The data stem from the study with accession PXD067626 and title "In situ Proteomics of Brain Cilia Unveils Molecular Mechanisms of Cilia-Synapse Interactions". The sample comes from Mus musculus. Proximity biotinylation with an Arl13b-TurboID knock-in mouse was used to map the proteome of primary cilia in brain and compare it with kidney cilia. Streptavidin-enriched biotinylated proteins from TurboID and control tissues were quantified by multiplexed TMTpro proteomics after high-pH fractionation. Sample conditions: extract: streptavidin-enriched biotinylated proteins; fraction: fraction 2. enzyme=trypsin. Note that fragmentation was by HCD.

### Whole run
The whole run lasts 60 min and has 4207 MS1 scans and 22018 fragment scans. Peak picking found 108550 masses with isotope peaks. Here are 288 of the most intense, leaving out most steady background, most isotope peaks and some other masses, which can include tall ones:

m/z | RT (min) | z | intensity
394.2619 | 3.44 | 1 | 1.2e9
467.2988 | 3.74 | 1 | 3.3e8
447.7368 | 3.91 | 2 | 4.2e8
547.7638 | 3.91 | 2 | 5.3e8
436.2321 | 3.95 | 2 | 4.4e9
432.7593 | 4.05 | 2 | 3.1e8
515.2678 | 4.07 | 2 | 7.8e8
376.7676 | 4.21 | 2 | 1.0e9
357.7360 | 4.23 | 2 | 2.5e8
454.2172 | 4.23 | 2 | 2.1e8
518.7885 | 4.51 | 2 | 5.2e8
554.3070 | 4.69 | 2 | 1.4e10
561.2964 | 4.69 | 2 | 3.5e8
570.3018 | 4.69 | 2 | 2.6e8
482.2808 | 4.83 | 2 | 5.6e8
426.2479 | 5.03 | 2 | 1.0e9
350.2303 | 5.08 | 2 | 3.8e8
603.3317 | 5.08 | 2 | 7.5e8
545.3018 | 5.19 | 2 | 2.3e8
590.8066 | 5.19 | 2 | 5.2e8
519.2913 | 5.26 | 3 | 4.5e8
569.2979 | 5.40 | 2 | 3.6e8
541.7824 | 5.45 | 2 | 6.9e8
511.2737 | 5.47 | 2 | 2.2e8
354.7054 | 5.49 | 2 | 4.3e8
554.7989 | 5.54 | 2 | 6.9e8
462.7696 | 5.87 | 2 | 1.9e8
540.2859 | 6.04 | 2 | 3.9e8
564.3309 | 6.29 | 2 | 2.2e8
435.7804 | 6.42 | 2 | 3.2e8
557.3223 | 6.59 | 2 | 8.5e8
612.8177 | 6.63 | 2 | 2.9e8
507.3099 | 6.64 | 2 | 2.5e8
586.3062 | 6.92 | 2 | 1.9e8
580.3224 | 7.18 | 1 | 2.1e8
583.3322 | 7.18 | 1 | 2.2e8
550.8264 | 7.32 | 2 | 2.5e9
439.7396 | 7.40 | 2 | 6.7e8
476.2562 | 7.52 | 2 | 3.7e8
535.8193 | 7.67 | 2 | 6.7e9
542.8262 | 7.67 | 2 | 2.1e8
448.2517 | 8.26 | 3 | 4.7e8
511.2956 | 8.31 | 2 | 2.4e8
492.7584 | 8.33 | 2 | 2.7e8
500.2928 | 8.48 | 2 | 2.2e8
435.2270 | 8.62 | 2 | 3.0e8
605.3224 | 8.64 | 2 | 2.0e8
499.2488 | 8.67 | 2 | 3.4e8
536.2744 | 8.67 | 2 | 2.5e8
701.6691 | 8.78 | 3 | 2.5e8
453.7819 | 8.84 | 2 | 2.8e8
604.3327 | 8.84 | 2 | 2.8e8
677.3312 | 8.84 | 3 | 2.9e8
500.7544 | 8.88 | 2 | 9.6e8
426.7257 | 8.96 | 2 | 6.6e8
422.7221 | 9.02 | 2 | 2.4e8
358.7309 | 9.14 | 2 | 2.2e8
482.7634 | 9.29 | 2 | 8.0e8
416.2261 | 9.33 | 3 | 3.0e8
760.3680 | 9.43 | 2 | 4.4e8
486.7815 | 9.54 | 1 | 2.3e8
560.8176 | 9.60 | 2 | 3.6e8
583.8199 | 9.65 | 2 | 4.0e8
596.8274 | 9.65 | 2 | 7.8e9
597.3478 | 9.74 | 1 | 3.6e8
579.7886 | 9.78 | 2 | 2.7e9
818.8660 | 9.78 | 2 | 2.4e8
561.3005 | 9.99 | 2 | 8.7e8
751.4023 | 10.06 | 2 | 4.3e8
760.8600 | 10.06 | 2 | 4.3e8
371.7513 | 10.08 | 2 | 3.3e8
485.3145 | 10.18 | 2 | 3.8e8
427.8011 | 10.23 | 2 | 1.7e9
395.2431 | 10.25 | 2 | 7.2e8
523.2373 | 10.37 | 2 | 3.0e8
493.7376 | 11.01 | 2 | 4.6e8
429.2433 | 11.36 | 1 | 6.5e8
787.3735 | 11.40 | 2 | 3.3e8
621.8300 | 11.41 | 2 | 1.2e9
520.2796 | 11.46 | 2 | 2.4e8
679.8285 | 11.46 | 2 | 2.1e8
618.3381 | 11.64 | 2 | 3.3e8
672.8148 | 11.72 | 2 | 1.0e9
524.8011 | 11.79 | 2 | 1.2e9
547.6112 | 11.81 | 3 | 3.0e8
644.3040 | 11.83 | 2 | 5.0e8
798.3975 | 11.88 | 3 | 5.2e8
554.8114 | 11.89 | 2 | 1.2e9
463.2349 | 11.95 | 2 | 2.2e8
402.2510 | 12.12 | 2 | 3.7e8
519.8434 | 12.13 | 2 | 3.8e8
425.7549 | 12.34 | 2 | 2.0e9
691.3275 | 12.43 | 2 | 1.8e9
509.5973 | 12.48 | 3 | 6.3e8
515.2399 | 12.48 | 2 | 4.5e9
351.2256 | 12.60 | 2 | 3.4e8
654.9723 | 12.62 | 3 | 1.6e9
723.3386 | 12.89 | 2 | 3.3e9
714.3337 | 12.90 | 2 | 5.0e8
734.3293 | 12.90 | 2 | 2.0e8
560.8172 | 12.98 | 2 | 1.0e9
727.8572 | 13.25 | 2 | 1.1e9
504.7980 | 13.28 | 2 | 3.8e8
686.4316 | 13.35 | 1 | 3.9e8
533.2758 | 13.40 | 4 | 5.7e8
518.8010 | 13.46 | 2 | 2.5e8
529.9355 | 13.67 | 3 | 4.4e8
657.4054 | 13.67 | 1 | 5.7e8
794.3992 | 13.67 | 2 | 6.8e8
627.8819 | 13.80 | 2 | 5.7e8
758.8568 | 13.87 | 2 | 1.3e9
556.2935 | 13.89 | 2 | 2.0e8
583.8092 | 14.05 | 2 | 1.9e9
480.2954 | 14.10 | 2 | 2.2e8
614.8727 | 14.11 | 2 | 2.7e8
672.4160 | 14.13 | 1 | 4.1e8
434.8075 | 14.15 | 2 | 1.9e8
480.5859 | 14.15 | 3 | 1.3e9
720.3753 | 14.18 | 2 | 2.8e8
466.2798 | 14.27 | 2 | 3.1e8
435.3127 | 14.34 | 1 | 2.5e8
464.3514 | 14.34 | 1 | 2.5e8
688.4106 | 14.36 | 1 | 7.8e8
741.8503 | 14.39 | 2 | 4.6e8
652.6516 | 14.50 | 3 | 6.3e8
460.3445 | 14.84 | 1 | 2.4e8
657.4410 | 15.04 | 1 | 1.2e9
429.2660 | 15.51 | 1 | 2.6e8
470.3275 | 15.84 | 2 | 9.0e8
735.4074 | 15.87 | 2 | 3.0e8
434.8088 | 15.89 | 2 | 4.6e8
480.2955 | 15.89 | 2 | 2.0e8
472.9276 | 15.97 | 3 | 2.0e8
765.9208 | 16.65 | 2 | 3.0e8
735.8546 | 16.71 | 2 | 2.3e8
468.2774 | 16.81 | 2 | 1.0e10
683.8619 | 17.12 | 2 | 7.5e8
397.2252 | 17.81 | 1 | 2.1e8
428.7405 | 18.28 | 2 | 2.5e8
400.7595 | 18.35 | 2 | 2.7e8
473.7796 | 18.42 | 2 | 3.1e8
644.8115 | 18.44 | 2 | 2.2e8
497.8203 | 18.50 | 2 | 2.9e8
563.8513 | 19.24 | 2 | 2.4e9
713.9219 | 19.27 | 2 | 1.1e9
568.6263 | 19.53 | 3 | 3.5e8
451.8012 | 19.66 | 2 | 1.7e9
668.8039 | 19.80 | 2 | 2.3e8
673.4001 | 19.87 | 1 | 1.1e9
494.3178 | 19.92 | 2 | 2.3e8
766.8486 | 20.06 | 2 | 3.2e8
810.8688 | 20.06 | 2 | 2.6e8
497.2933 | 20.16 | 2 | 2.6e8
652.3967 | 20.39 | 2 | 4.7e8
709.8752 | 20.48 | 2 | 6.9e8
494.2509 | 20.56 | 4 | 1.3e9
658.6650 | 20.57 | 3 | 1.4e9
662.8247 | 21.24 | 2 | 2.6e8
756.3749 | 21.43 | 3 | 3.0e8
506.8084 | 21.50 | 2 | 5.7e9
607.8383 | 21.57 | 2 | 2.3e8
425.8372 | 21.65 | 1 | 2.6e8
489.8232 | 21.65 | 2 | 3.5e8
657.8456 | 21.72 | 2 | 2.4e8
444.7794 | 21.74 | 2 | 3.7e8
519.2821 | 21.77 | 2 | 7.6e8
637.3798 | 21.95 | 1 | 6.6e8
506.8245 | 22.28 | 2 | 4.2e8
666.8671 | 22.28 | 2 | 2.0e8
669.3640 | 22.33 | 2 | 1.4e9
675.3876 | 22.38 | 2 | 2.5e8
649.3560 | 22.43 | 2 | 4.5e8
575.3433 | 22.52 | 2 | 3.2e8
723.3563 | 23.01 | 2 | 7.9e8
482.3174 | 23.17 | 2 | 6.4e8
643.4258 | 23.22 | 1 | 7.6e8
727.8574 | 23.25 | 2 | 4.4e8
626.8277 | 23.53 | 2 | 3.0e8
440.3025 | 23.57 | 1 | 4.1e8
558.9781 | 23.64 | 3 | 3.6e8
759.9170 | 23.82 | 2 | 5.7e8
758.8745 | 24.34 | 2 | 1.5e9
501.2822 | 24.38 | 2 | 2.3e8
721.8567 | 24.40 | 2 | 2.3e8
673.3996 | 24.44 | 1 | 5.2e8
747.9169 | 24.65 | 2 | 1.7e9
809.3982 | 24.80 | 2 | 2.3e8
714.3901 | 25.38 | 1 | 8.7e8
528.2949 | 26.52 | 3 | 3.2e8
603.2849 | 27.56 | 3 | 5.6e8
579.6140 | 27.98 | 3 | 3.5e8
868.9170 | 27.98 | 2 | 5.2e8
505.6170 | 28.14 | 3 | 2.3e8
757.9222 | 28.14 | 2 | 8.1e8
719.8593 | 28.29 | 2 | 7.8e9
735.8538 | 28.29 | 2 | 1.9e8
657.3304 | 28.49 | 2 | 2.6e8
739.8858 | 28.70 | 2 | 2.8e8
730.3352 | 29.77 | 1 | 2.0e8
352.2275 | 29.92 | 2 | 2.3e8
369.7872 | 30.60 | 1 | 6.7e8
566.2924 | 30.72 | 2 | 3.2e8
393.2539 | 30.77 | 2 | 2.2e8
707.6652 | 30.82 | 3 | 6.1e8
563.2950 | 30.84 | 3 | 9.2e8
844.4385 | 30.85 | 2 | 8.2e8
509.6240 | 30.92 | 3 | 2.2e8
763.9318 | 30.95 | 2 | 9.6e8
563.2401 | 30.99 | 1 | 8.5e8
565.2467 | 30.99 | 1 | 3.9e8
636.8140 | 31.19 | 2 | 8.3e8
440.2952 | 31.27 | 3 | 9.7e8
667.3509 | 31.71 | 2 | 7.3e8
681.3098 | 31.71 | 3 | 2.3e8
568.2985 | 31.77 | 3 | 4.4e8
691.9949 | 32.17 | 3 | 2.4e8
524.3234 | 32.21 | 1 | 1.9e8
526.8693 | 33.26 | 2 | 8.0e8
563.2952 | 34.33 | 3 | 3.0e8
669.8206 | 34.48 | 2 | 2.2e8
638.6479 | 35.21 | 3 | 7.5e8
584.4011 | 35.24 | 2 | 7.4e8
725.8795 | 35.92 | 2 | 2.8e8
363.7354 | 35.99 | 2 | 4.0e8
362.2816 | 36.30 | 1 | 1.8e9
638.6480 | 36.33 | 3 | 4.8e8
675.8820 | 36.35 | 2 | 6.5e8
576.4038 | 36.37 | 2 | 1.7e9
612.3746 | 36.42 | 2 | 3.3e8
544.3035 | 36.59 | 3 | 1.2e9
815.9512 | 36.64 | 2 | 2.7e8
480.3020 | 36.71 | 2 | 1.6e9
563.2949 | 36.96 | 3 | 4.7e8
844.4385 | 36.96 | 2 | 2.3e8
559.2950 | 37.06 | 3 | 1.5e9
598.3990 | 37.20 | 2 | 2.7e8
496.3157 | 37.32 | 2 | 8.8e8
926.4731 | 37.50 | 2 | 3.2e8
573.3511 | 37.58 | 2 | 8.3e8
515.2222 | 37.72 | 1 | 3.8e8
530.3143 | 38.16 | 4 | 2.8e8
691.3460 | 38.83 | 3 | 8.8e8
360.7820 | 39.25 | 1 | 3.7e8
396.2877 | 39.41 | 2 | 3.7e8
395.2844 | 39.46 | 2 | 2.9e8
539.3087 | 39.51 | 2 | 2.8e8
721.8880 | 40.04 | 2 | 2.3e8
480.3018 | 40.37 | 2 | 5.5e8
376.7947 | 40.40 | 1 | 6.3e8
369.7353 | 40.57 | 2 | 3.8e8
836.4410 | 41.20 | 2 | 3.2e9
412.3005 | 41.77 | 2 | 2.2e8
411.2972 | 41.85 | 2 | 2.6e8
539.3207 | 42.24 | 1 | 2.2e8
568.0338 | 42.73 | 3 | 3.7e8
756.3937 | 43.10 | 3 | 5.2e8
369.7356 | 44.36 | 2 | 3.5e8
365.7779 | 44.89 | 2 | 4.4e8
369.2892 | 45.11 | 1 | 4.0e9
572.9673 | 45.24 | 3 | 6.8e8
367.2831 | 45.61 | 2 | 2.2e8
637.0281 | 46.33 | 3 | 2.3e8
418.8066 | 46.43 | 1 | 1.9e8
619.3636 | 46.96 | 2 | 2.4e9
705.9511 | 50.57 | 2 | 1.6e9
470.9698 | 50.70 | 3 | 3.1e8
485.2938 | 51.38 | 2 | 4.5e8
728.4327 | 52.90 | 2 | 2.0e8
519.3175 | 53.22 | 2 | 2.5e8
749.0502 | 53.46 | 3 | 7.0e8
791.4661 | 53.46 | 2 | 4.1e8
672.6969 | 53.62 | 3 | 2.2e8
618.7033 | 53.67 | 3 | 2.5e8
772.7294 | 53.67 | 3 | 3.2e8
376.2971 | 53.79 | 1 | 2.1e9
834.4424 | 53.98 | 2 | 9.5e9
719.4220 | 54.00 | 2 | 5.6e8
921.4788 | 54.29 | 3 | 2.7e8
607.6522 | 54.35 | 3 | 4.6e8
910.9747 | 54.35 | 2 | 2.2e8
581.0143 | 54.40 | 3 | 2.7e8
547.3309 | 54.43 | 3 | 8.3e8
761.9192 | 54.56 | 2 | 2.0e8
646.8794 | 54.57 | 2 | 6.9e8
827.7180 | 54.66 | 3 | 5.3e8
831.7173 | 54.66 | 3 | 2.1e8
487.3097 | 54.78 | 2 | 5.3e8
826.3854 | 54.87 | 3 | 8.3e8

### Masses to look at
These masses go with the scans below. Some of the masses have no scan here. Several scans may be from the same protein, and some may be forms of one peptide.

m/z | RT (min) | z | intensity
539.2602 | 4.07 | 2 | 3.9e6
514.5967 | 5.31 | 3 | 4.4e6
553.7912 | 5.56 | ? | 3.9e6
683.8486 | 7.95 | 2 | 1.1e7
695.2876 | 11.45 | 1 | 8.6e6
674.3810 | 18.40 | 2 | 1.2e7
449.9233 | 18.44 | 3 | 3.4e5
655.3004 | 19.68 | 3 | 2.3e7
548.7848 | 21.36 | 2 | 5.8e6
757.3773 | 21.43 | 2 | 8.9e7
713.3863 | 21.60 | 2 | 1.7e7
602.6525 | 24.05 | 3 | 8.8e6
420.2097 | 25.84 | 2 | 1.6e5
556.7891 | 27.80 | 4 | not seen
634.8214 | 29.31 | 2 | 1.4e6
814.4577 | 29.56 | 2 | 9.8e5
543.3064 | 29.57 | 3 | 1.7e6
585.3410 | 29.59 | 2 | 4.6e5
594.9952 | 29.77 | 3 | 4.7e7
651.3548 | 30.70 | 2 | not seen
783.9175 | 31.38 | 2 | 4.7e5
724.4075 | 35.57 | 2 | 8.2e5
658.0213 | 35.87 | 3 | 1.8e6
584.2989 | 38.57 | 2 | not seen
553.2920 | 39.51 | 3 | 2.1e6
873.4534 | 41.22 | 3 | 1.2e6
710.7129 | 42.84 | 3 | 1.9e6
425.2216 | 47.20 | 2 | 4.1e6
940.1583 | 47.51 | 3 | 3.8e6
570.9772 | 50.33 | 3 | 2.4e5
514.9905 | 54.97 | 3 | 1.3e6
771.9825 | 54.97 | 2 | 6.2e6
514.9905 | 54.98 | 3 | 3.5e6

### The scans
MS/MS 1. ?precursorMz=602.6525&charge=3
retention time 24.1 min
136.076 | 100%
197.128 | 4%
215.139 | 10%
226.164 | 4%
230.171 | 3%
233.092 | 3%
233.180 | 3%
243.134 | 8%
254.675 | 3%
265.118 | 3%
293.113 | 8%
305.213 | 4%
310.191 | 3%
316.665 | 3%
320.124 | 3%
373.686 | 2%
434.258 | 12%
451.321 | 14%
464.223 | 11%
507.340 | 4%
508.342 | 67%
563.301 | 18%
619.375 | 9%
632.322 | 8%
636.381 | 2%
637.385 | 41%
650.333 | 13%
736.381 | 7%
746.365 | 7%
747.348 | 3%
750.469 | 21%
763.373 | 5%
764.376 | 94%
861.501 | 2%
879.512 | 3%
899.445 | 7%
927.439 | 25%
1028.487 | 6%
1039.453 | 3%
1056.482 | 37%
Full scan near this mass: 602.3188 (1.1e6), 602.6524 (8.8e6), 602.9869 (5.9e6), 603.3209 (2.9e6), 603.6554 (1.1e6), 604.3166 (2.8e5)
Peaks accounted for: 451.321 [y1+]; 226.164 [y1++]; 508.342 [y2+]; 254.675 [y2++]; 637.385 [y3+]; 750.469 [y4+]; 879.512 [y5+]; 434.258 [b1+]; 563.301 [b2+]; 650.333 [b3+]; 764.376 [b4+]; 927.439 [b5+]; 1056.482 [b6+]; 619.375 [y3-H2O+]; 310.191 [y3-H2O++]; 861.501 [y5-H2O+]; 632.322 [b3-H2O+]; 746.365 [b4-H2O+]; 747.348 [b4-NH3+]; 1039.453 [b6-NH3+]; 736.381 [a4+]; 899.445 [a5+]; 1028.487 [a6+]; 215.139 [internal EL-CO]; 243.134 [internal EL]; 265.118 [internal YE-CO]; 293.113 [internal YE]; 136.076 [immonium Y]; 305.213 [cleaved tag]
Interpretation: [TMTpro]-EESNYELEGK[TMTpro], 99%
From: Keratin, type I cytoskeletal 10 (KRT10, P13645, Homo sapiens) (or a close relative), a common contaminant

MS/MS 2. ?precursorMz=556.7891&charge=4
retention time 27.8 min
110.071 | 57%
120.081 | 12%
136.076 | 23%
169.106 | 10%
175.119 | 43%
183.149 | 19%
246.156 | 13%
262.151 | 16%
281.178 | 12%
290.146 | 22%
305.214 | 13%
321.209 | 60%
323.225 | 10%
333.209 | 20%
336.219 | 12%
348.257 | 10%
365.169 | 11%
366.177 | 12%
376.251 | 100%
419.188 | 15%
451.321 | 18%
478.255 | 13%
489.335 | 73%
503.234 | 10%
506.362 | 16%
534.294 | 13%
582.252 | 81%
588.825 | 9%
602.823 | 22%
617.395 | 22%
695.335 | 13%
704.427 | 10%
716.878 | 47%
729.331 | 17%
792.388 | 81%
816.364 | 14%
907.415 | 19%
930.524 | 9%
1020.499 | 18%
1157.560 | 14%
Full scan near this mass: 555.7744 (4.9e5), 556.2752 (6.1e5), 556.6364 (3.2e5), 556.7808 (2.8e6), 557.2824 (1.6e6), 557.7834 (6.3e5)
Peaks accounted for: 175.119 [y1+]; 290.146 [y2+]; 419.188 [y3+]; 582.252 [y4+]; 695.335 [y5+]; 792.388 [y6+]; 907.415 [y7+]; 1020.499 [y8+]; 1157.560 [y9+]; 376.251 [b1+]; 489.335 [b2+]; 617.395 [b3+]; 704.427 [b4+]; 930.524 [b6+]; 534.294 [b7++]; 602.823 [b8++]; 716.878 [b10++]; 478.255 [b10+++]; 348.257 [a1+]; 366.177 [internal HID]; 503.234 [internal HHID]; 729.331 [internal PEHHID]; 110.071 [immonium H]; 136.076 [immonium Y]; 305.214 [cleaved tag]
Interpretation: [TMTpro]-ALQSPEHHIDPIYEDR, 99%
From: Catenin delta-2 (Ctnnd2, O35927)

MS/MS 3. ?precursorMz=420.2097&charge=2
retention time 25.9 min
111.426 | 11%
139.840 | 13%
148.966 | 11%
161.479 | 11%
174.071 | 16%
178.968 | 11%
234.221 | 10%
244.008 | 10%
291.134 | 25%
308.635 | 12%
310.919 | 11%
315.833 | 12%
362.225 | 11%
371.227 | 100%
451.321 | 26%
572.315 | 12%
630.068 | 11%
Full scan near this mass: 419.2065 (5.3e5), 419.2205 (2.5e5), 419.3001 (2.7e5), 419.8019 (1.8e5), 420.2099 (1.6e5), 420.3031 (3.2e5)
Peaks accounted for: no assignments
Interpretation: no peptide assigned

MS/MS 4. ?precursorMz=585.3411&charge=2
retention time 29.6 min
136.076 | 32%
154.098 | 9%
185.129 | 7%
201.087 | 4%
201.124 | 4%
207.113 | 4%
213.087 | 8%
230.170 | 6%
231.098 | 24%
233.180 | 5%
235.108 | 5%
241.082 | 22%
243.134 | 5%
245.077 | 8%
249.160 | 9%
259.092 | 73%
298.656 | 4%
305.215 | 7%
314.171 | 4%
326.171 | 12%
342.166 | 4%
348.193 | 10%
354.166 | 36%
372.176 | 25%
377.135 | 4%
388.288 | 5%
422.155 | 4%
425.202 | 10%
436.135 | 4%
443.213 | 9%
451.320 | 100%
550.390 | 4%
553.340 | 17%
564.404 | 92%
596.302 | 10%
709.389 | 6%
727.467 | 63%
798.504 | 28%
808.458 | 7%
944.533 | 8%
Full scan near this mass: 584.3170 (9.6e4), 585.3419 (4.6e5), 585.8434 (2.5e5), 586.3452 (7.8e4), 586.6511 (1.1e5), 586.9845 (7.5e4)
Peaks accounted for: 451.320 [y1+]; 564.404 [y2+]; 727.467 [y3+]; 798.504 [y4+]; 259.092 [b2+]; 372.176 [b3+]; 443.213 [b4+]; 241.082 [b2-H2O+]; 354.166 [b3-H2O+]; 425.202 [b4-H2O+]; 231.098 [a2+]; 185.129 [internal LA]; 207.113 [internal AY-CO]; 235.108 [internal AY]; 243.134 [internal EL]; 314.171 [internal ELA]; 348.193 [internal LAY]; 136.076 [immonium Y]; 305.215 [cleaved tag]
Interpretation: EELAYLK[TMTpro], 99%
From: Keratin, type I cytoskeletal 10 (KRT10, P13645, Homo sapiens) (or a close relative), a common contaminant

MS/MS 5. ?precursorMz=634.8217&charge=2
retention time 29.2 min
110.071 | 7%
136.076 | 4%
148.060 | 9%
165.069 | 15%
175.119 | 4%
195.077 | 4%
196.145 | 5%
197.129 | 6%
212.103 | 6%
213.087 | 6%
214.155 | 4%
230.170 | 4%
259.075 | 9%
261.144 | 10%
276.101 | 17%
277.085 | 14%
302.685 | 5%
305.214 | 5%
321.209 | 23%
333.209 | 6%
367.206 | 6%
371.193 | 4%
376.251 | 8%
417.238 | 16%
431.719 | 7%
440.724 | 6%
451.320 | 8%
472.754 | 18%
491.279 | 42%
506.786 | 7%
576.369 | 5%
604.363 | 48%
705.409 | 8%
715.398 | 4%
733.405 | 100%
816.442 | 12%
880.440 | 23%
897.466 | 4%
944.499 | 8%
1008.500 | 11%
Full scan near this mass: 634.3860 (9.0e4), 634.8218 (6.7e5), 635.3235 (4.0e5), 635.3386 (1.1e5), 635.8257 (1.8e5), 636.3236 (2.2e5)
Peaks accounted for: 148.060 [y1+]; 261.144 [y2+]; 376.251 [b1+]; 491.279 [b2+]; 604.363 [b3+]; 733.405 [b4+]; 880.440 [b5+]; 1008.500 [b6+]; 371.193 [y3-H2O+]; 715.398 [b4-H2O+]; 816.442 [b5-CH4SO+]; 944.499 [b6-CH4SO+]; 576.369 [a3+]; 705.409 [a4+]; 259.075 [internal EM[Oxidation]-H2O]; 276.101 [internal M[Oxidation]Q]; 277.085 [internal EM[Oxidation]]; 305.214 [cleaved tag]
Interpretation: [TMTpro]-ADLEM[Oxidation]QIE, 99%
From: Keratin, type I cytoskeletal 10 (KRT10, P13645, Homo sapiens) (or a close relative), a common contaminant

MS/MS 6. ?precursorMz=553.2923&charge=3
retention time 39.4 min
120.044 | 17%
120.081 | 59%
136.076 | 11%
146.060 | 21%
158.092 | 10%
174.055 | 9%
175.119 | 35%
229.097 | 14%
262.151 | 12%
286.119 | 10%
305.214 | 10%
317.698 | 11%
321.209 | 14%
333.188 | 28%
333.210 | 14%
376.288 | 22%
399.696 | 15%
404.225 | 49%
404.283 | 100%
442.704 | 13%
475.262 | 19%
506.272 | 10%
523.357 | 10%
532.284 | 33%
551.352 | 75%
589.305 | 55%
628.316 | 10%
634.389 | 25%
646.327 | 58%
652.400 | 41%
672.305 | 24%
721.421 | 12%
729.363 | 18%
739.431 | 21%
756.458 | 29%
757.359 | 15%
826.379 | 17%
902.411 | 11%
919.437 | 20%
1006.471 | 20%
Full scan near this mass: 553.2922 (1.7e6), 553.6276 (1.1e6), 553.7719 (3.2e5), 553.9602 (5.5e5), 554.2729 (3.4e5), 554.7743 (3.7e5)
Peaks accounted for: 175.119 [y1+]; 262.151 [y2+]; 333.188 [y3+]; 404.225 [y4+]; 475.262 [y5+]; 532.284 [y6+]; 589.305 [y7+]; 646.327 [y8+]; 919.437 [y10+]; 1006.471 [y11+]; 404.283 [b1+]; 551.352 [b2+]; 652.400 [b3+]; 739.431 [b4+]; 158.092 [y1-NH3+]; 628.316 [y8-H2O+]; 902.411 [y10-NH3+]; 634.389 [b3-H2O+]; 721.421 [b4-H2O+]; 376.288 [a1+]; 523.357 [a2+]; 120.081 [immonium F]; 305.214 [cleaved tag]
Interpretation: [TMTpro]-VFTSWSGGGAAASR, 75%

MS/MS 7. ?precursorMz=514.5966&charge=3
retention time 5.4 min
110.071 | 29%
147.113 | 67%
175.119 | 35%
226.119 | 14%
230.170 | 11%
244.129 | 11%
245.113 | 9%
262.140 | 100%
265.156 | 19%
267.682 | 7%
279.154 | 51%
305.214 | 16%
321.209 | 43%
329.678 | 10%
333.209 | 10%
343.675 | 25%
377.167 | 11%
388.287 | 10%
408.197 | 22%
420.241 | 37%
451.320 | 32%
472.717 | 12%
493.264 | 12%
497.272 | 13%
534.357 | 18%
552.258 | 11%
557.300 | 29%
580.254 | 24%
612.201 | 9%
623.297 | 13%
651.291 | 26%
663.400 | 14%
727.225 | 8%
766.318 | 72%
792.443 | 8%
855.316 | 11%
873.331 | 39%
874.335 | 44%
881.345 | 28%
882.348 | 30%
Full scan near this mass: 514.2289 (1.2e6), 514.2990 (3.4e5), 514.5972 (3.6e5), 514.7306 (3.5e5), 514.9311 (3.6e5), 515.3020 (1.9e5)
Peaks accounted for: 451.320 [y1+]; 420.241 [b1+]; 557.300 [b2+]; 279.154 [b2++]; 343.675 [b3++]; 408.197 [b4++]; 472.717 [b5++]; 534.357 [y2-CH4SO+]; 663.400 [y3-CH4SO+]; 792.443 [y4-CH4SO+]; 493.264 [prec-CH4SO+++]; 110.071 [immonium H]; 305.214 [cleaved tag]
Interpretation: [TMTpro]-N[Deamidated]HEEEM[Oxidation]K[TMTpro], 99%
From: Keratin, type I cytoskeletal 10 (KRT10, P13645, Homo sapiens) (or a close relative), a common contaminant

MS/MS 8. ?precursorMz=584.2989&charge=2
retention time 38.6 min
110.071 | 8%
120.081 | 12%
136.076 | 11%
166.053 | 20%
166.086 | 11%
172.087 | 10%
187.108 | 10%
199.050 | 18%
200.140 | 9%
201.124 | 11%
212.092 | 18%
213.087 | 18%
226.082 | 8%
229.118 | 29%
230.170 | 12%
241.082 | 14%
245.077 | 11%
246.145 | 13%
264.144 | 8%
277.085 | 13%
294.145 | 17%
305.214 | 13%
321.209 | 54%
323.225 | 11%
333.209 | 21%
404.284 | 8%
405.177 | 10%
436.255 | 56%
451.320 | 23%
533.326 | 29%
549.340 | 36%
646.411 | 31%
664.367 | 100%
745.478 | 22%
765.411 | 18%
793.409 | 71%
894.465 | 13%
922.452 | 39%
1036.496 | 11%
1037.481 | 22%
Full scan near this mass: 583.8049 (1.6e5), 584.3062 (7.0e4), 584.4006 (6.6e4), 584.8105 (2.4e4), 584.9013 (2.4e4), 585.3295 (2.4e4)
Peaks accounted for: 246.145 [y2+]; 436.255 [b1+]; 549.340 [b2+]; 664.367 [b3+]; 793.409 [b4+]; 922.452 [b5+]; 1036.496 [b6+]; 229.118 [y2-NH3+]; 765.411 [a4+]; 245.077 [internal DE]; 305.214 [cleaved tag]
Interpretation: [TMTpro]-MLDEENI, 98%
From: Tumor necrosis factor alpha-induced protein 8 (Tnfaip8, Q921Z5)

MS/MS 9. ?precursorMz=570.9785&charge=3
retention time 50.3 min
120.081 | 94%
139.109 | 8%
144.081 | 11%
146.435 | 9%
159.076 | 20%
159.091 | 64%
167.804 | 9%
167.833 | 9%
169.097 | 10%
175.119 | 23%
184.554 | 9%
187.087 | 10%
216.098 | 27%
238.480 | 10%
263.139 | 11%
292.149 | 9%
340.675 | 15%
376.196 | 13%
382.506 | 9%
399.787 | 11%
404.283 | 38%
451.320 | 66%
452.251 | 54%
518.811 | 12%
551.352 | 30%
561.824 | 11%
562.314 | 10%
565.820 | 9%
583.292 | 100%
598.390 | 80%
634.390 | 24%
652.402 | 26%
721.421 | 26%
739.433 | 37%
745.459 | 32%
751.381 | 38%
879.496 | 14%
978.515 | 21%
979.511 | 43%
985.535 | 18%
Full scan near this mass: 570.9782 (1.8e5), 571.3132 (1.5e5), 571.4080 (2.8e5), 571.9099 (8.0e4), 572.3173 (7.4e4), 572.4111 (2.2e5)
Peaks accounted for: 451.320 [y1+]; 598.390 [y2+]; 745.459 [y3+]; 452.251 [b1+]; 583.292 [b2+]; 751.381 [b4+]; 159.076 [internal AS]; 169.097 [internal PA]; 216.098 [internal SQ]; 120.081 [immonium F]
Interpretation: [TMTpro]-M[Oxidation]MPASQFFK[TMTpro], 98%
From: Cytosolic 10-formyltetrahydrofolate dehydrogenase (Aldh1l1, Q8R0Y6)

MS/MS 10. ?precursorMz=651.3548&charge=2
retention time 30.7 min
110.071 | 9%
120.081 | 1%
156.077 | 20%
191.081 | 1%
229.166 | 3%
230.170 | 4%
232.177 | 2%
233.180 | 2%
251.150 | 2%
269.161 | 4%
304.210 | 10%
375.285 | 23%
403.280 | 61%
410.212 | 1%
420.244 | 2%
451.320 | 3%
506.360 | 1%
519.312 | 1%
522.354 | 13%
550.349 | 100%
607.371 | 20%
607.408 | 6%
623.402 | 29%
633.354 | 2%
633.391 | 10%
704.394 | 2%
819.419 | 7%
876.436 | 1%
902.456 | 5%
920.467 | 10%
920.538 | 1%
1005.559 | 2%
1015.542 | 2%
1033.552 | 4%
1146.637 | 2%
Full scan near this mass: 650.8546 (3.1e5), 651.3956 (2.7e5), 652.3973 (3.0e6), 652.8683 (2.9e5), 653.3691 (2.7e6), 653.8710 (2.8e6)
Peaks accounted for: 156.077 [y1+]; 269.161 [y2+]; 420.244 [b1+]; 519.312 [b2+]; 633.354 [b3+]; 704.394 [b4+]; 819.419 [b5+]; 920.467 [b6+]; 1033.552 [b7+]; 1146.637 [b8+]; 251.150 [y2-H2O+]; 902.456 [b6-H2O+]; 1015.542 [b7-H2O+]; 1005.559 [a7+]; 110.071 [immonium H]
Interpretation: [TMTpro]-DVNADTILH, 99%
From: Unconventional myosin-VIIb (Myo7b, Q99MZ6)

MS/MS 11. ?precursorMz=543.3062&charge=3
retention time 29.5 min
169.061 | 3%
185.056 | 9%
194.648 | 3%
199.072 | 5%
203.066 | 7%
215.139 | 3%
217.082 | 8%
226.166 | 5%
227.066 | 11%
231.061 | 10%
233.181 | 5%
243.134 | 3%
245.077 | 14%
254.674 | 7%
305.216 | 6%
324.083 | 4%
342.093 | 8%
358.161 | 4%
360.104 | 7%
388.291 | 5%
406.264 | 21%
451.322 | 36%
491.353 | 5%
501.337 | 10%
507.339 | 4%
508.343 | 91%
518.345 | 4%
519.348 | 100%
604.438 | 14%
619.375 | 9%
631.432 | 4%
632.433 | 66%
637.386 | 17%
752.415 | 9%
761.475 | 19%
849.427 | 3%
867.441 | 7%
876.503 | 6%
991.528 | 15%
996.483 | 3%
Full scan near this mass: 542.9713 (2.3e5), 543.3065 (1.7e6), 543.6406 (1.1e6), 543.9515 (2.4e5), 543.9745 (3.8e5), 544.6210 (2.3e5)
Peaks accounted for: 451.322 [y1+]; 226.166 [y1++]; 508.343 [y2+]; 254.674 [y2++]; 637.386 [y3+]; 752.415 [y4+]; 867.441 [y5+]; 996.483 [y6+]; 406.264 [b1+]; 519.348 [b2+]; 632.433 [b3+]; 761.475 [b4+]; 876.503 [b5+]; 991.528 [b6+]; 619.375 [y3-H2O+]; 849.427 [y5-H2O+]; 501.337 [b2-H2O+]; 491.353 [a2+]; 604.438 [a3+]; 203.066 [internal DD-CO]; 215.139 [internal IE-CO]; 217.082 [internal ED-CO]; 227.066 [internal ED-H2O]; 231.061 [internal DD]; 243.134 [internal IE]; 245.077 [internal ED]; 342.093 [internal EDD-H2O]; 358.161 [internal IED]; 360.104 [internal EDD]; 305.216 [cleaved tag]
Interpretation: [TMTpro]-TLIEDDEGK[TMTpro], 99%
From: Unconventional myosin-VIIb (Myo7b, Q99MZ6)

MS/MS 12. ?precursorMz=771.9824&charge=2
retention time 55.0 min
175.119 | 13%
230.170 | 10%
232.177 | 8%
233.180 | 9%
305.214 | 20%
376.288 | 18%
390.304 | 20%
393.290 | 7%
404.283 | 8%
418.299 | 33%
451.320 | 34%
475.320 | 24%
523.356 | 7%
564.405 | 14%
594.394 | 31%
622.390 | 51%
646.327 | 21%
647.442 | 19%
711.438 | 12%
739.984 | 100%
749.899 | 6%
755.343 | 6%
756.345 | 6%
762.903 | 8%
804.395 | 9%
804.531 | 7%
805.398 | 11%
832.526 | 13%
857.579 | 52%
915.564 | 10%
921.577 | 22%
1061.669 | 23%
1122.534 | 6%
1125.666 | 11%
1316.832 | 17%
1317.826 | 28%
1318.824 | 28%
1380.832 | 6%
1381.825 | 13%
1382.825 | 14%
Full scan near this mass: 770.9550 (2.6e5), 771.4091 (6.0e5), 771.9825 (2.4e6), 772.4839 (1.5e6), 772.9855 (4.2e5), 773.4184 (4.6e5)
Peaks accounted for: 451.320 [y1+]; 564.405 [y2+]; 711.438 [y3+]; 921.577 [y5+]; 1125.666 [y7+]; 418.299 [b1+]; 475.320 [b2+]; 622.390 [b3+]; 832.526 [b5+]; 647.442 [y3-CH4SO+]; 857.579 [y5-CH4SO+]; 1061.669 [y7-CH4SO+]; 915.564 [b6-CH4SO+]; 390.304 [a1+]; 594.394 [a3+]; 804.531 [a5+]; 739.984 [prec-CH4SO++]; 305.214 [cleaved tag]
Interpretation: [TMTpro]-IGFPLM[Oxidation]IK[TMTpro], 99%
From: Acetyl-CoA carboxylase 2 (Acacb, E9Q4Z2)

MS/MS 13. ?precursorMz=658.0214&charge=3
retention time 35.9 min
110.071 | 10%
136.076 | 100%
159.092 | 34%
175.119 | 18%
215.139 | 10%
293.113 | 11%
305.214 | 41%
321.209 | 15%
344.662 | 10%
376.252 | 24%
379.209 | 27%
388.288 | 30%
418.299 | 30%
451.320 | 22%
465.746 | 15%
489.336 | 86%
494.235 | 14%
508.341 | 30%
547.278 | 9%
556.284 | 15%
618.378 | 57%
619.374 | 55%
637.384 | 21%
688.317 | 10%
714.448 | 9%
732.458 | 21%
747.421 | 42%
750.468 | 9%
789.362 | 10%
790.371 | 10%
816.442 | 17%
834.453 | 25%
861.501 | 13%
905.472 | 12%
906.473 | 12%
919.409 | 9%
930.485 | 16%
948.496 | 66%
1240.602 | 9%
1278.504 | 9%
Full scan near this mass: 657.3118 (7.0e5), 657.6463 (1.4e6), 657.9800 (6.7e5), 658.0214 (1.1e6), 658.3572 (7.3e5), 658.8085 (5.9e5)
Peaks accounted for: no assignments
Interpretation: none found

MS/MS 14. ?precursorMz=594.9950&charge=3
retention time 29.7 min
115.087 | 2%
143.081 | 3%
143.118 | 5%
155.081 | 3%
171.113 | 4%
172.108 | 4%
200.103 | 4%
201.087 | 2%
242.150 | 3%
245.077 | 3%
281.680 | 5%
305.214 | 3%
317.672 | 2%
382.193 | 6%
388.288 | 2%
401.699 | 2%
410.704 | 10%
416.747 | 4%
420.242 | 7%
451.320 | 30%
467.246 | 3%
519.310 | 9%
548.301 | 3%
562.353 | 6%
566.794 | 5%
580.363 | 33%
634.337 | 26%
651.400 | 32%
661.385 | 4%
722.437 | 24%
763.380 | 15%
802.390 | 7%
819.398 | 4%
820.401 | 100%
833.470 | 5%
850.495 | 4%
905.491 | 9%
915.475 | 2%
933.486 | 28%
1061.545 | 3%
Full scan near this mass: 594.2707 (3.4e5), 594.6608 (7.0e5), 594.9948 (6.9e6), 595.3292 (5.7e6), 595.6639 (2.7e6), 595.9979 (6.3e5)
Peaks accounted for: 451.320 [y1+]; 580.363 [y2+]; 651.400 [y3+]; 722.437 [y4+]; 850.495 [y5+]; 420.242 [b1+]; 519.310 [b2+]; 634.337 [b3+]; 763.380 [b4+]; 820.401 [b5+]; 933.486 [b6+]; 1061.545 [b7+]; 562.353 [y2-H2O+]; 281.680 [y2-H2O++]; 833.470 [y5-NH3+]; 416.747 [y5-H2O++]; 802.390 [b5-H2O+]; 915.475 [b6-H2O+]; 905.491 [a6+]; 115.087 [internal AA-CO]; 143.081 [internal AA]; 143.118 [internal GL-CO]; 171.113 [internal GL]; 172.108 [internal QA-CO]; 200.103 [internal QA]; 201.087 [internal AE]; 242.150 [internal LQ]; 245.077 [internal DE]; 305.214 [cleaved tag]
Interpretation: [TMTpro]-DVDEGLQAAEK[TMTpro], 99%
From: Acetyl-CoA carboxylase 2 (Acacb, E9Q4Z2)

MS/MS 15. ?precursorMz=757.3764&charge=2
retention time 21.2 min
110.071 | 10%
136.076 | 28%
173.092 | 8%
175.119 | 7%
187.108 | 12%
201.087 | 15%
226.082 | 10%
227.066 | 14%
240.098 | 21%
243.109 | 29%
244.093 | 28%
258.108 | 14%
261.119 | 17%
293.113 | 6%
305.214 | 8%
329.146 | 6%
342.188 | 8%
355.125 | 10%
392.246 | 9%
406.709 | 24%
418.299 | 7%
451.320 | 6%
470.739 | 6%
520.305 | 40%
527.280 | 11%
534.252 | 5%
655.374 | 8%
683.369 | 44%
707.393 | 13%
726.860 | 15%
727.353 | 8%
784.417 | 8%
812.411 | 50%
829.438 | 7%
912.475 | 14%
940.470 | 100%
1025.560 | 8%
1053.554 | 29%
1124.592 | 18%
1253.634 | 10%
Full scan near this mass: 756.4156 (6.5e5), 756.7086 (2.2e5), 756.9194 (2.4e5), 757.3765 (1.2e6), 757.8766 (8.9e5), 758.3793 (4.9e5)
Peaks accounted for: 261.119 [y2+]; 392.246 [b1+]; 520.305 [b2+]; 683.369 [b3+]; 812.411 [b4+]; 940.470 [b5+]; 1053.554 [b6+]; 1124.592 [b7+]; 1253.634 [b8+]; 243.109 [y2-H2O+]; 244.093 [y2-NH3+]; 655.374 [a3+]; 784.417 [a4+]; 912.475 [a5+]; 1025.560 [a6+]; 173.092 [internal AE-CO]; 201.087 [internal AE]; 240.098 [internal EQ-H2O]; 258.108 [internal EQ]; 293.113 [internal YE]; 329.146 [internal AEQ]; 136.076 [immonium Y]; 305.214 [cleaved tag]
Interpretation: [TMTpro]-SQYEQLAEQN, 99%
From: Keratin, type I cytoskeletal 10 (KRT10, P13645, Homo sapiens) (or a close relative), a common contaminant

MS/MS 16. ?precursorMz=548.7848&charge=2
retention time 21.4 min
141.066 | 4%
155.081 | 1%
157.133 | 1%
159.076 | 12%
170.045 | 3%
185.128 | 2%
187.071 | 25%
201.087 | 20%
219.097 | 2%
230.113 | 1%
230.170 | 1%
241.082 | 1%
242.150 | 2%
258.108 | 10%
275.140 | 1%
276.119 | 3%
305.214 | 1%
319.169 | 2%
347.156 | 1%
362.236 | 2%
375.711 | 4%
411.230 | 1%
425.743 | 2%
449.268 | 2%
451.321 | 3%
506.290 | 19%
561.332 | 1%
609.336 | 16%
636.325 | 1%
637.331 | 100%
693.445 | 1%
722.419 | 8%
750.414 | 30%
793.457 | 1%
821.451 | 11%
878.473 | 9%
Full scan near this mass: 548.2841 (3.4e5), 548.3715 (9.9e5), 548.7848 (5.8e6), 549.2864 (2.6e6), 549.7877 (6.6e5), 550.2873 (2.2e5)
Peaks accounted for: 219.097 [y2+]; 276.119 [y3+]; 347.156 [y4+]; 362.236 [b1+]; 449.268 [b2+]; 506.290 [b3+]; 637.331 [b4+]; 750.414 [b5+]; 821.451 [b6+]; 878.473 [b7+]; 201.087 [y2-H2O+]; 258.108 [y3-H2O+]; 609.336 [a4+]; 722.419 [a5+]; 793.457 [a6+]; 157.133 [internal IA-CO]; 159.076 [internal GE-CO]; 185.128 [internal IA]; 187.071 [internal GE]; 242.150 [internal IAG]; 305.214 [cleaved tag]
Interpretation: [TMTpro]-GSGMIAGEA, 99%
From: Acetyl-CoA carboxylase 2 (Acacb, E9Q4Z2)

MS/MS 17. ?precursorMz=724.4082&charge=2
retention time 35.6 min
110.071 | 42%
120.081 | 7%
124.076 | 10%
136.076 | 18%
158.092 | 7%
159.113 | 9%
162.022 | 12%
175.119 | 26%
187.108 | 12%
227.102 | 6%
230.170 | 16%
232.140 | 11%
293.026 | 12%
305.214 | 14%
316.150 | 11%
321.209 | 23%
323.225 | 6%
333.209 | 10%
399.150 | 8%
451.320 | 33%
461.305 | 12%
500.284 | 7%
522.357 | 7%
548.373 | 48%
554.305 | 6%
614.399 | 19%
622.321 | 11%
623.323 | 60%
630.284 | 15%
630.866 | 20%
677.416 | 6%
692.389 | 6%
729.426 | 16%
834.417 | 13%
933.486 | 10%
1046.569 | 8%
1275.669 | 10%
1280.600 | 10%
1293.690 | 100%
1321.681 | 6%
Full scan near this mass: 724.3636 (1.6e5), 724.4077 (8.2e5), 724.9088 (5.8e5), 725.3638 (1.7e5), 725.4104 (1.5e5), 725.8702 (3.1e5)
Peaks accounted for: 175.119 [y1+]; 614.399 [y5+]; 729.426 [y6+]; 834.417 [b5+]; 933.486 [b6+]; 1046.569 [b7+]; 158.092 [y1-NH3+]; 305.214 [cleaved tag]
Interpretation: [TMTpro]-AEVDDVIQVR, 90%
From: Coagulation factor V (F5, O88783)

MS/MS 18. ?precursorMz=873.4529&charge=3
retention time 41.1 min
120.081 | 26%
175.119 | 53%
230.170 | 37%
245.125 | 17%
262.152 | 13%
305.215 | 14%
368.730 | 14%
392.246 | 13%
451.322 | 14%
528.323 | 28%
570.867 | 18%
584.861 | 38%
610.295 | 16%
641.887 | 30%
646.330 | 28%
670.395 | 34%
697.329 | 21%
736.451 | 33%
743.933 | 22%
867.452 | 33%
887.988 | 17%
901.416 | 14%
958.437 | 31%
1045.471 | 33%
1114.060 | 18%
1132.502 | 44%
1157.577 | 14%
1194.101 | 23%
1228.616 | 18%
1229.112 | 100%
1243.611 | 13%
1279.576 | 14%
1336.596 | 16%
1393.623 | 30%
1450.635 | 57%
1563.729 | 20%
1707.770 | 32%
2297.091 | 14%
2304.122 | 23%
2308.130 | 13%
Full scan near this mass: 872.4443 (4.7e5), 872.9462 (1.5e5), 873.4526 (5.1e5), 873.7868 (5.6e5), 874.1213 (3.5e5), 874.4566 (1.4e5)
Peaks accounted for: 175.119 [y1+]; 262.152 [y2+]; 610.295 [y6+]; 697.329 [y7+]; 901.416 [y9+]; 958.437 [y10+]; 1045.471 [y11+]; 1132.502 [y12+]; 1279.576 [y13+]; 1336.596 [y14+]; 1393.623 [y15+]; 1450.635 [y16+]; 1563.729 [y17+]; 1707.770 [y19+]; 1114.060 [y21++]; 392.246 [b1+]; 528.323 [b5++]; 584.861 [b6++]; 641.887 [b8++]; 670.395 [b9++]; 743.933 [b10++]; 887.988 [b14++]; 245.125 [y2-NH3+]; 867.452 [prec-H2O+++]; 120.081 [immonium F]; 305.215 [cleaved tag]
Interpretation: [TMTpro]-SSK[TMTpro]GSLGGGFSSGGFSGGSFSR, 99%
From: Keratin, type I cytoskeletal 10 (KRT10, P13645, Homo sapiens) (or a close relative), a common contaminant

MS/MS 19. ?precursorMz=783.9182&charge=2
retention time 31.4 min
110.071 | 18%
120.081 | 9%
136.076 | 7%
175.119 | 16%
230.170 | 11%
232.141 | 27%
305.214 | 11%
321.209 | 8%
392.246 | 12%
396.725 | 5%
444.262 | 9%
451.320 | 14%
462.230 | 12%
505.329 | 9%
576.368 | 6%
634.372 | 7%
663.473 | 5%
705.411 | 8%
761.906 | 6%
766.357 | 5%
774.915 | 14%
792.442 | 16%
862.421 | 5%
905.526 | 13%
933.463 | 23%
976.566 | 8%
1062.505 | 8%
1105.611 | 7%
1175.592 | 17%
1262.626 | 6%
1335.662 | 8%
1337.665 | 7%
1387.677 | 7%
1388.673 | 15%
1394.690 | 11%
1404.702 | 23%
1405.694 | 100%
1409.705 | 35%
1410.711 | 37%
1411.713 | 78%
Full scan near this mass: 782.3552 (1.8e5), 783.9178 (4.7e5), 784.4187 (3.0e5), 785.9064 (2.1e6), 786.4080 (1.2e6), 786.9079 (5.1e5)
Peaks accounted for: 175.119 [y1+]; 232.141 [y2+]; 462.230 [y4+]; 862.421 [y8+]; 933.463 [y9+]; 1062.505 [y10+]; 1175.592 [y11+]; 392.246 [b1+]; 505.329 [b2+]; 634.372 [b3+]; 705.411 [b4+]; 792.442 [b5+]; 905.526 [b6+]; 976.566 [b7+]; 1105.611 [b8+]; 774.915 [prec-H2O++]; 305.214 [cleaved tag]
Interpretation: [TMTpro]-SLEASLAETEGR, 99%
From: Keratin, type I cytoskeletal 10 (KRT10, P13645, Homo sapiens) (or a close relative), a common contaminant

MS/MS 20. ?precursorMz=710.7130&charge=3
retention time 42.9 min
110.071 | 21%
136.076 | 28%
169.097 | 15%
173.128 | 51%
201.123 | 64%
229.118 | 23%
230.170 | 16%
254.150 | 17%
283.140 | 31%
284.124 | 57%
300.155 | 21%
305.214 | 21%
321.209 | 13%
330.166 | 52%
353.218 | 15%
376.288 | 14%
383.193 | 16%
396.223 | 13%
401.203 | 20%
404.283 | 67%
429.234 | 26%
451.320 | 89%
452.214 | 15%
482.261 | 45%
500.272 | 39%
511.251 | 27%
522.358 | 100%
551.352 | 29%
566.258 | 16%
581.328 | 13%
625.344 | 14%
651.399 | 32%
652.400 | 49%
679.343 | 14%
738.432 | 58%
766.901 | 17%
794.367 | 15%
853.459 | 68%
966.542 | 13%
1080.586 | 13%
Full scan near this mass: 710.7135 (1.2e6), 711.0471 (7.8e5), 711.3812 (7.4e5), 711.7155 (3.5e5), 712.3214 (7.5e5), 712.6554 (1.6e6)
Peaks accounted for: 451.320 [y1+]; 522.358 [y2+]; 651.399 [y3+]; 738.432 [y4+]; 853.459 [y5+]; 966.542 [y6+]; 1080.586 [y7+]; 201.123 [b2+]; 330.166 [b3+]; 429.234 [b4+]; 500.272 [b5+]; 482.261 [b5-H2O+]; 581.328 [b6-H2O+]; 173.128 [a2+]; 169.097 [internal PA]; 229.118 [internal VE]; 283.140 [internal PAN]; 284.124 [internal PAD]; 300.155 [internal EVA]; 383.193 [internal VPAD]; 396.223 [internal PANL]; 452.214 [internal PADPA]; 511.251 [internal PANLD]; 566.258 [internal PADPAN]; 305.214 [cleaved tag]
Interpretation: TVEVAVPADPANLDSEAK[TMTpro], 99%
From: Acetyl-CoA carboxylase 2 (Acacb, E9Q4Z2)

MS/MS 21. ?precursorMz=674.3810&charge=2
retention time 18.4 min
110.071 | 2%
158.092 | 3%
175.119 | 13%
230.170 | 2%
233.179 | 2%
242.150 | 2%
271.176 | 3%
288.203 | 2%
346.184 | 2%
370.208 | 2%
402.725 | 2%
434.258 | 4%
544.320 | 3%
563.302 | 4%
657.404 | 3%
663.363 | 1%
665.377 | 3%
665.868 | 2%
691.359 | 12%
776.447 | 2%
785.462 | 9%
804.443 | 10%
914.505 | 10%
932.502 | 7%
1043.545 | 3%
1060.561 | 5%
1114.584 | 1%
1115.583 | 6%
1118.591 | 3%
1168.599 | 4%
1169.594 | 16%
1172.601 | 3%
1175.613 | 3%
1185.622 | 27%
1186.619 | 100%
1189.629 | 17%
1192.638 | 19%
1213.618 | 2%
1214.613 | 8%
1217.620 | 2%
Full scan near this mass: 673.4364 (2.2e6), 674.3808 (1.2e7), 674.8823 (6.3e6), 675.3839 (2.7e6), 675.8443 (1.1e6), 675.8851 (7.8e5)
Peaks accounted for: 175.119 [y1+]; 288.203 [y2+]; 544.320 [y4+]; 657.404 [y5+]; 785.462 [y6+]; 914.505 [y7+]; 434.258 [b1+]; 563.302 [b2+]; 691.359 [b3+]; 804.443 [b4+]; 932.502 [b5+]; 1060.561 [b6+]; 158.092 [y1-NH3+]; 271.176 [y2-NH3+]; 663.363 [a3+]; 776.447 [a4+]; 665.377 [prec-H2O++]; 665.868 [prec-NH3++]; 370.208 [internal QLQ]
Interpretation: [TMTpro]-EEQLQQIR, 99%
From: Keratin, type I cytoskeletal 10 (KRT10, P13645, Homo sapiens) (or a close relative), a common contaminant

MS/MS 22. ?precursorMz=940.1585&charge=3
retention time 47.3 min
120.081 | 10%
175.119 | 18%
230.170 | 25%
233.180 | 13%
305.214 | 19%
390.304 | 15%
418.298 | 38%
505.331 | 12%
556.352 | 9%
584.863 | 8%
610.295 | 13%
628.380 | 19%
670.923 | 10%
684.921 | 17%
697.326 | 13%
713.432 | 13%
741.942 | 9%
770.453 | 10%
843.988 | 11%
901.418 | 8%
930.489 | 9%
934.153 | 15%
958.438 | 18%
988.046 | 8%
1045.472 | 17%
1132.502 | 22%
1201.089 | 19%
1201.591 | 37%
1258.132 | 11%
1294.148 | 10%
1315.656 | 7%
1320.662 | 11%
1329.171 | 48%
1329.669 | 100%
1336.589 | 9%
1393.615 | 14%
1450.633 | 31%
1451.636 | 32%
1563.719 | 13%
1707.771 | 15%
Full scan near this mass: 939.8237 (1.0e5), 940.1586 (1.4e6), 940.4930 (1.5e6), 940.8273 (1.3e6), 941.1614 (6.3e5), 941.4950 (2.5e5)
Compared with scan 18, this peptide measures about 200.12 Da heavier. The peaks in common include that scan's y10+, y11+, y12+, y14+, y15+, y16+, y17+ and y19+. Shifted by that mass, divided by the ion's charge: that scan's b5++ to 628.380 (b7++ here), b6++ to 684.921 (b8++ here), b8++ to 741.942 (b10++ here), b9++ to 770.453 (b11++ here), b10++ to 843.988 (b12++ here).
Peaks accounted for: 175.119 [y1+]; 610.295 [y6+]; 697.326 [y7+]; 901.418 [y9+]; 958.438 [y10+]; 1045.472 [y11+]; 1132.502 [y12+]; 1336.589 [y14+]; 1393.615 [y15+]; 1450.633 [y16+]; 1563.719 [y17+]; 1707.771 [y19+]; 1201.089 [y23++]; 418.298 [b1+]; 505.331 [b2+]; 556.352 [b5++]; 584.863 [b6++]; 628.380 [b7++]; 684.921 [b8++]; 713.432 [b9++]; 741.942 [b10++]; 770.453 [b11++]; 843.988 [b12++]; 988.046 [b16++]; 390.304 [a1+]; 934.153 [prec-H2O+++]; 120.081 [immonium F]; 305.214 [cleaved tag]; 1201.591 [y23++ iso1]; 1451.636 [y16+ iso1]
Interpretation: [TMTpro]-ISSSK[TMTpro]GSLGGGFSSGGFSGGSFSR, 99%
From: Keratin, type I cytoskeletal 10 (KRT10, P13645, Homo sapiens) (or a close relative), a common contaminant

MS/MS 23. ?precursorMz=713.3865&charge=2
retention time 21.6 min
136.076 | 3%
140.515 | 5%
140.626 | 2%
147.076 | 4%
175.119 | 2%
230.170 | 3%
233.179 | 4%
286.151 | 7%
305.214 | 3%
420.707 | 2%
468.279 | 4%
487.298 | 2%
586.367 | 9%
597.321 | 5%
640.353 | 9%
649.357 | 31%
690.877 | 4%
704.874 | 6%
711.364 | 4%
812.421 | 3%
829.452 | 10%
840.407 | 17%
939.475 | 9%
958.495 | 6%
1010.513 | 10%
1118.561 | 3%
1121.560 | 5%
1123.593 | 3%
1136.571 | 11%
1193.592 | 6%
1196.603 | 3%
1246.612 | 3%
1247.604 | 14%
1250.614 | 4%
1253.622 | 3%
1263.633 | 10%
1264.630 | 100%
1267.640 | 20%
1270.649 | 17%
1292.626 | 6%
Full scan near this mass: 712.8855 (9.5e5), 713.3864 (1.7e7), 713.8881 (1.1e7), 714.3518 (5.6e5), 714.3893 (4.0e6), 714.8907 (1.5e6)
Peaks accounted for: 147.076 [y1+]; 487.298 [y4+]; 586.367 [y5+]; 829.452 [y7+]; 958.495 [y8+]; 468.279 [b1+]; 597.321 [b2+]; 711.364 [b3+]; 840.407 [b4+]; 939.475 [b5+]; 1010.513 [b6+]; 1123.593 [b7+]; 640.353 [b8++]; 286.151 [y2-NH3+]; 812.421 [y7-NH3+]; 704.874 [prec-NH3++]; 136.076 [immonium Y]; 305.214 [cleaved tag]
Interpretation: [TMTpro]-YENEVALRQ, 99%
From: Keratin, type I cytoskeletal 10 (KRT10, P13645, Homo sapiens) (or a close relative), a common contaminant

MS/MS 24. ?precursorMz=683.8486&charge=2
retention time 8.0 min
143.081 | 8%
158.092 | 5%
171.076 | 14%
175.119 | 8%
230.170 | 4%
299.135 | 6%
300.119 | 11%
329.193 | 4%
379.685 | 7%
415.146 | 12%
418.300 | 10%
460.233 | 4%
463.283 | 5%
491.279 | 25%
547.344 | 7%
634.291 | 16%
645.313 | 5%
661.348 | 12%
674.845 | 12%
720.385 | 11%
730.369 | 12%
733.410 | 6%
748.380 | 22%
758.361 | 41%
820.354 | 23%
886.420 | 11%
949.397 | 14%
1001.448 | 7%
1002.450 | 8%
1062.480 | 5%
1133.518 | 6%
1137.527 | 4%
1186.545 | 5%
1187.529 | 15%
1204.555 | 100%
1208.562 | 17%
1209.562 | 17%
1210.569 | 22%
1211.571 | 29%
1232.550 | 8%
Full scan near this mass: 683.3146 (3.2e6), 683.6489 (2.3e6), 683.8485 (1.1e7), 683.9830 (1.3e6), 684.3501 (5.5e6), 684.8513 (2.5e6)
Peaks accounted for: 175.119 [y1+]; 634.291 [y8+]; 820.354 [y10+]; 949.397 [y11+]; 418.300 [b1+]; 547.344 [b2+]; 733.410 [b4+]; 158.092 [y1-NH3+]; 674.845 [prec-H2O++]
Interpretation: [TMTpro]-LEGEGSSGGGGR, 70%
From: Keratin, type I cytoskeletal 10 (KRT10, P13645, Homo sapiens) (or a close relative), a common contaminant, if the peptide is right

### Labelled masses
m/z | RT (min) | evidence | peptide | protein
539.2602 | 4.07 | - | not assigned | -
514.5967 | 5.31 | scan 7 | [TMTpro]-N[Deamidated]HEEEM[Oxidation]K[TMTpro] | KRT10 of Homo sapiens (or a close relative), a contaminant
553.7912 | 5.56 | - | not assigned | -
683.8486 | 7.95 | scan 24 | [TMTpro]-LEGEGSSGGGGR (uncertain) | KRT10 of Homo sapiens (or a close relative), a contaminant, if the peptide is right
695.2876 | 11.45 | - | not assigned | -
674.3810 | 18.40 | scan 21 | [TMTpro]-EEQLQQIR | KRT10 of Homo sapiens (or a close relative), a contaminant
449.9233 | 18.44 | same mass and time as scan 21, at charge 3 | [TMTpro]-EEQLQQIR | KRT10 of Homo sapiens (or a close relative), a contaminant
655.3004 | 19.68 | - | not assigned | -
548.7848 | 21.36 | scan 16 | [TMTpro]-GSGMIAGEA | Acacb
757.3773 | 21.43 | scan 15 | [TMTpro]-SQYEQLAEQN | KRT10 of Homo sapiens (or a close relative), a contaminant
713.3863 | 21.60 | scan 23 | [TMTpro]-YENEVALRQ | KRT10 of Homo sapiens (or a close relative), a contaminant
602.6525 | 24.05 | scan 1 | [TMTpro]-EESNYELEGK[TMTpro] | KRT10 of Homo sapiens (or a close relative), a contaminant
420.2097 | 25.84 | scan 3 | not assigned | -
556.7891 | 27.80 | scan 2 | [TMTpro]-ALQSPEHHIDPIYEDR | Ctnnd2
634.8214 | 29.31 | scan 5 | [TMTpro]-ADLEM[Oxidation]QIE | KRT10 of Homo sapiens (or a close relative), a contaminant
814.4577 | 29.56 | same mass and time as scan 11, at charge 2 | [TMTpro]-TLIEDDEGK[TMTpro] | Myo7b
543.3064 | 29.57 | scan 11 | [TMTpro]-TLIEDDEGK[TMTpro] | Myo7b
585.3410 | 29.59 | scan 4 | EELAYLK[TMTpro] | KRT10 of Homo sapiens (or a close relative), a contaminant
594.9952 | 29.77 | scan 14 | [TMTpro]-DVDEGLQAAEK[TMTpro] | Acacb
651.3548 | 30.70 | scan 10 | [TMTpro]-DVNADTILH | Myo7b
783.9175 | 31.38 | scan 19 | [TMTpro]-SLEASLAETEGR | KRT10 of Homo sapiens (or a close relative), a contaminant
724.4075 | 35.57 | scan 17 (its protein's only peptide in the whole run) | [TMTpro]-AEVDDVIQVR | F5 (rests on one peptide)
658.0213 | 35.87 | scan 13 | not assigned | -
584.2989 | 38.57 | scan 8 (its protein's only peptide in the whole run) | [TMTpro]-MLDEENI | Tnfaip8 (rests on one peptide)
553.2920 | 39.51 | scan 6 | [TMTpro]-VFTSWSGGGAAASR (uncertain) | -
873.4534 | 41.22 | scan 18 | [TMTpro]-SSK[TMTpro]GSLGGGFSSGGFSGGSFSR | KRT10 of Homo sapiens (or a close relative), a contaminant
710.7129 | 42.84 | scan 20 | TVEVAVPADPANLDSEAK[TMTpro] | Acacb
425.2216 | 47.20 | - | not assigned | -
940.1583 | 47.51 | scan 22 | [TMTpro]-ISSSK[TMTpro]GSLGGGFSSGGFSGGSFSR | KRT10 of Homo sapiens (or a close relative), a contaminant
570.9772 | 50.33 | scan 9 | [TMTpro]-M[Oxidation]MPASQFFK[TMTpro] | Aldh1l1
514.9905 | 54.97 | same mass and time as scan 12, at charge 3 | [TMTpro]-IGFPLM[Oxidation]IK[TMTpro] | Acacb
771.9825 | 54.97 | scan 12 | [TMTpro]-IGFPLM[Oxidation]IK[TMTpro] | Acacb
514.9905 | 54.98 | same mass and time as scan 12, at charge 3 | [TMTpro]-IGFPLM[Oxidation]IK[TMTpro] | Acacb

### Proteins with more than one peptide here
- Scans 1, 4, 5, 7, 15, 18, 19, 21, 22 and 23: 10 peptides of Keratin, type I cytoskeletal 10 (KRT10, P13645, Homo sapiens), a common contaminant. These scans cover residues 36-59, 168-177, 238-246, 267-274, 278-284, 286-292, 323-332, 388-399 and 415-422 of its 584 residues. 4 of the peptides could also come from a close relative. Scan 24 may belong here too.
- Scans 10 and 11: 2 peptides of Unconventional myosin-VIIb (Myo7b, Q99MZ6). These scans cover residues 36-44 and 1900-1908 of its 2113 residues.
- Scans 12, 14, 16 and 20: 4 peptides of Acetyl-CoA carboxylase 2 (Acacb, E9Q4Z2). These scans cover residues 426-444, 1900-1908 and 2093-2110 of its 2448 residues.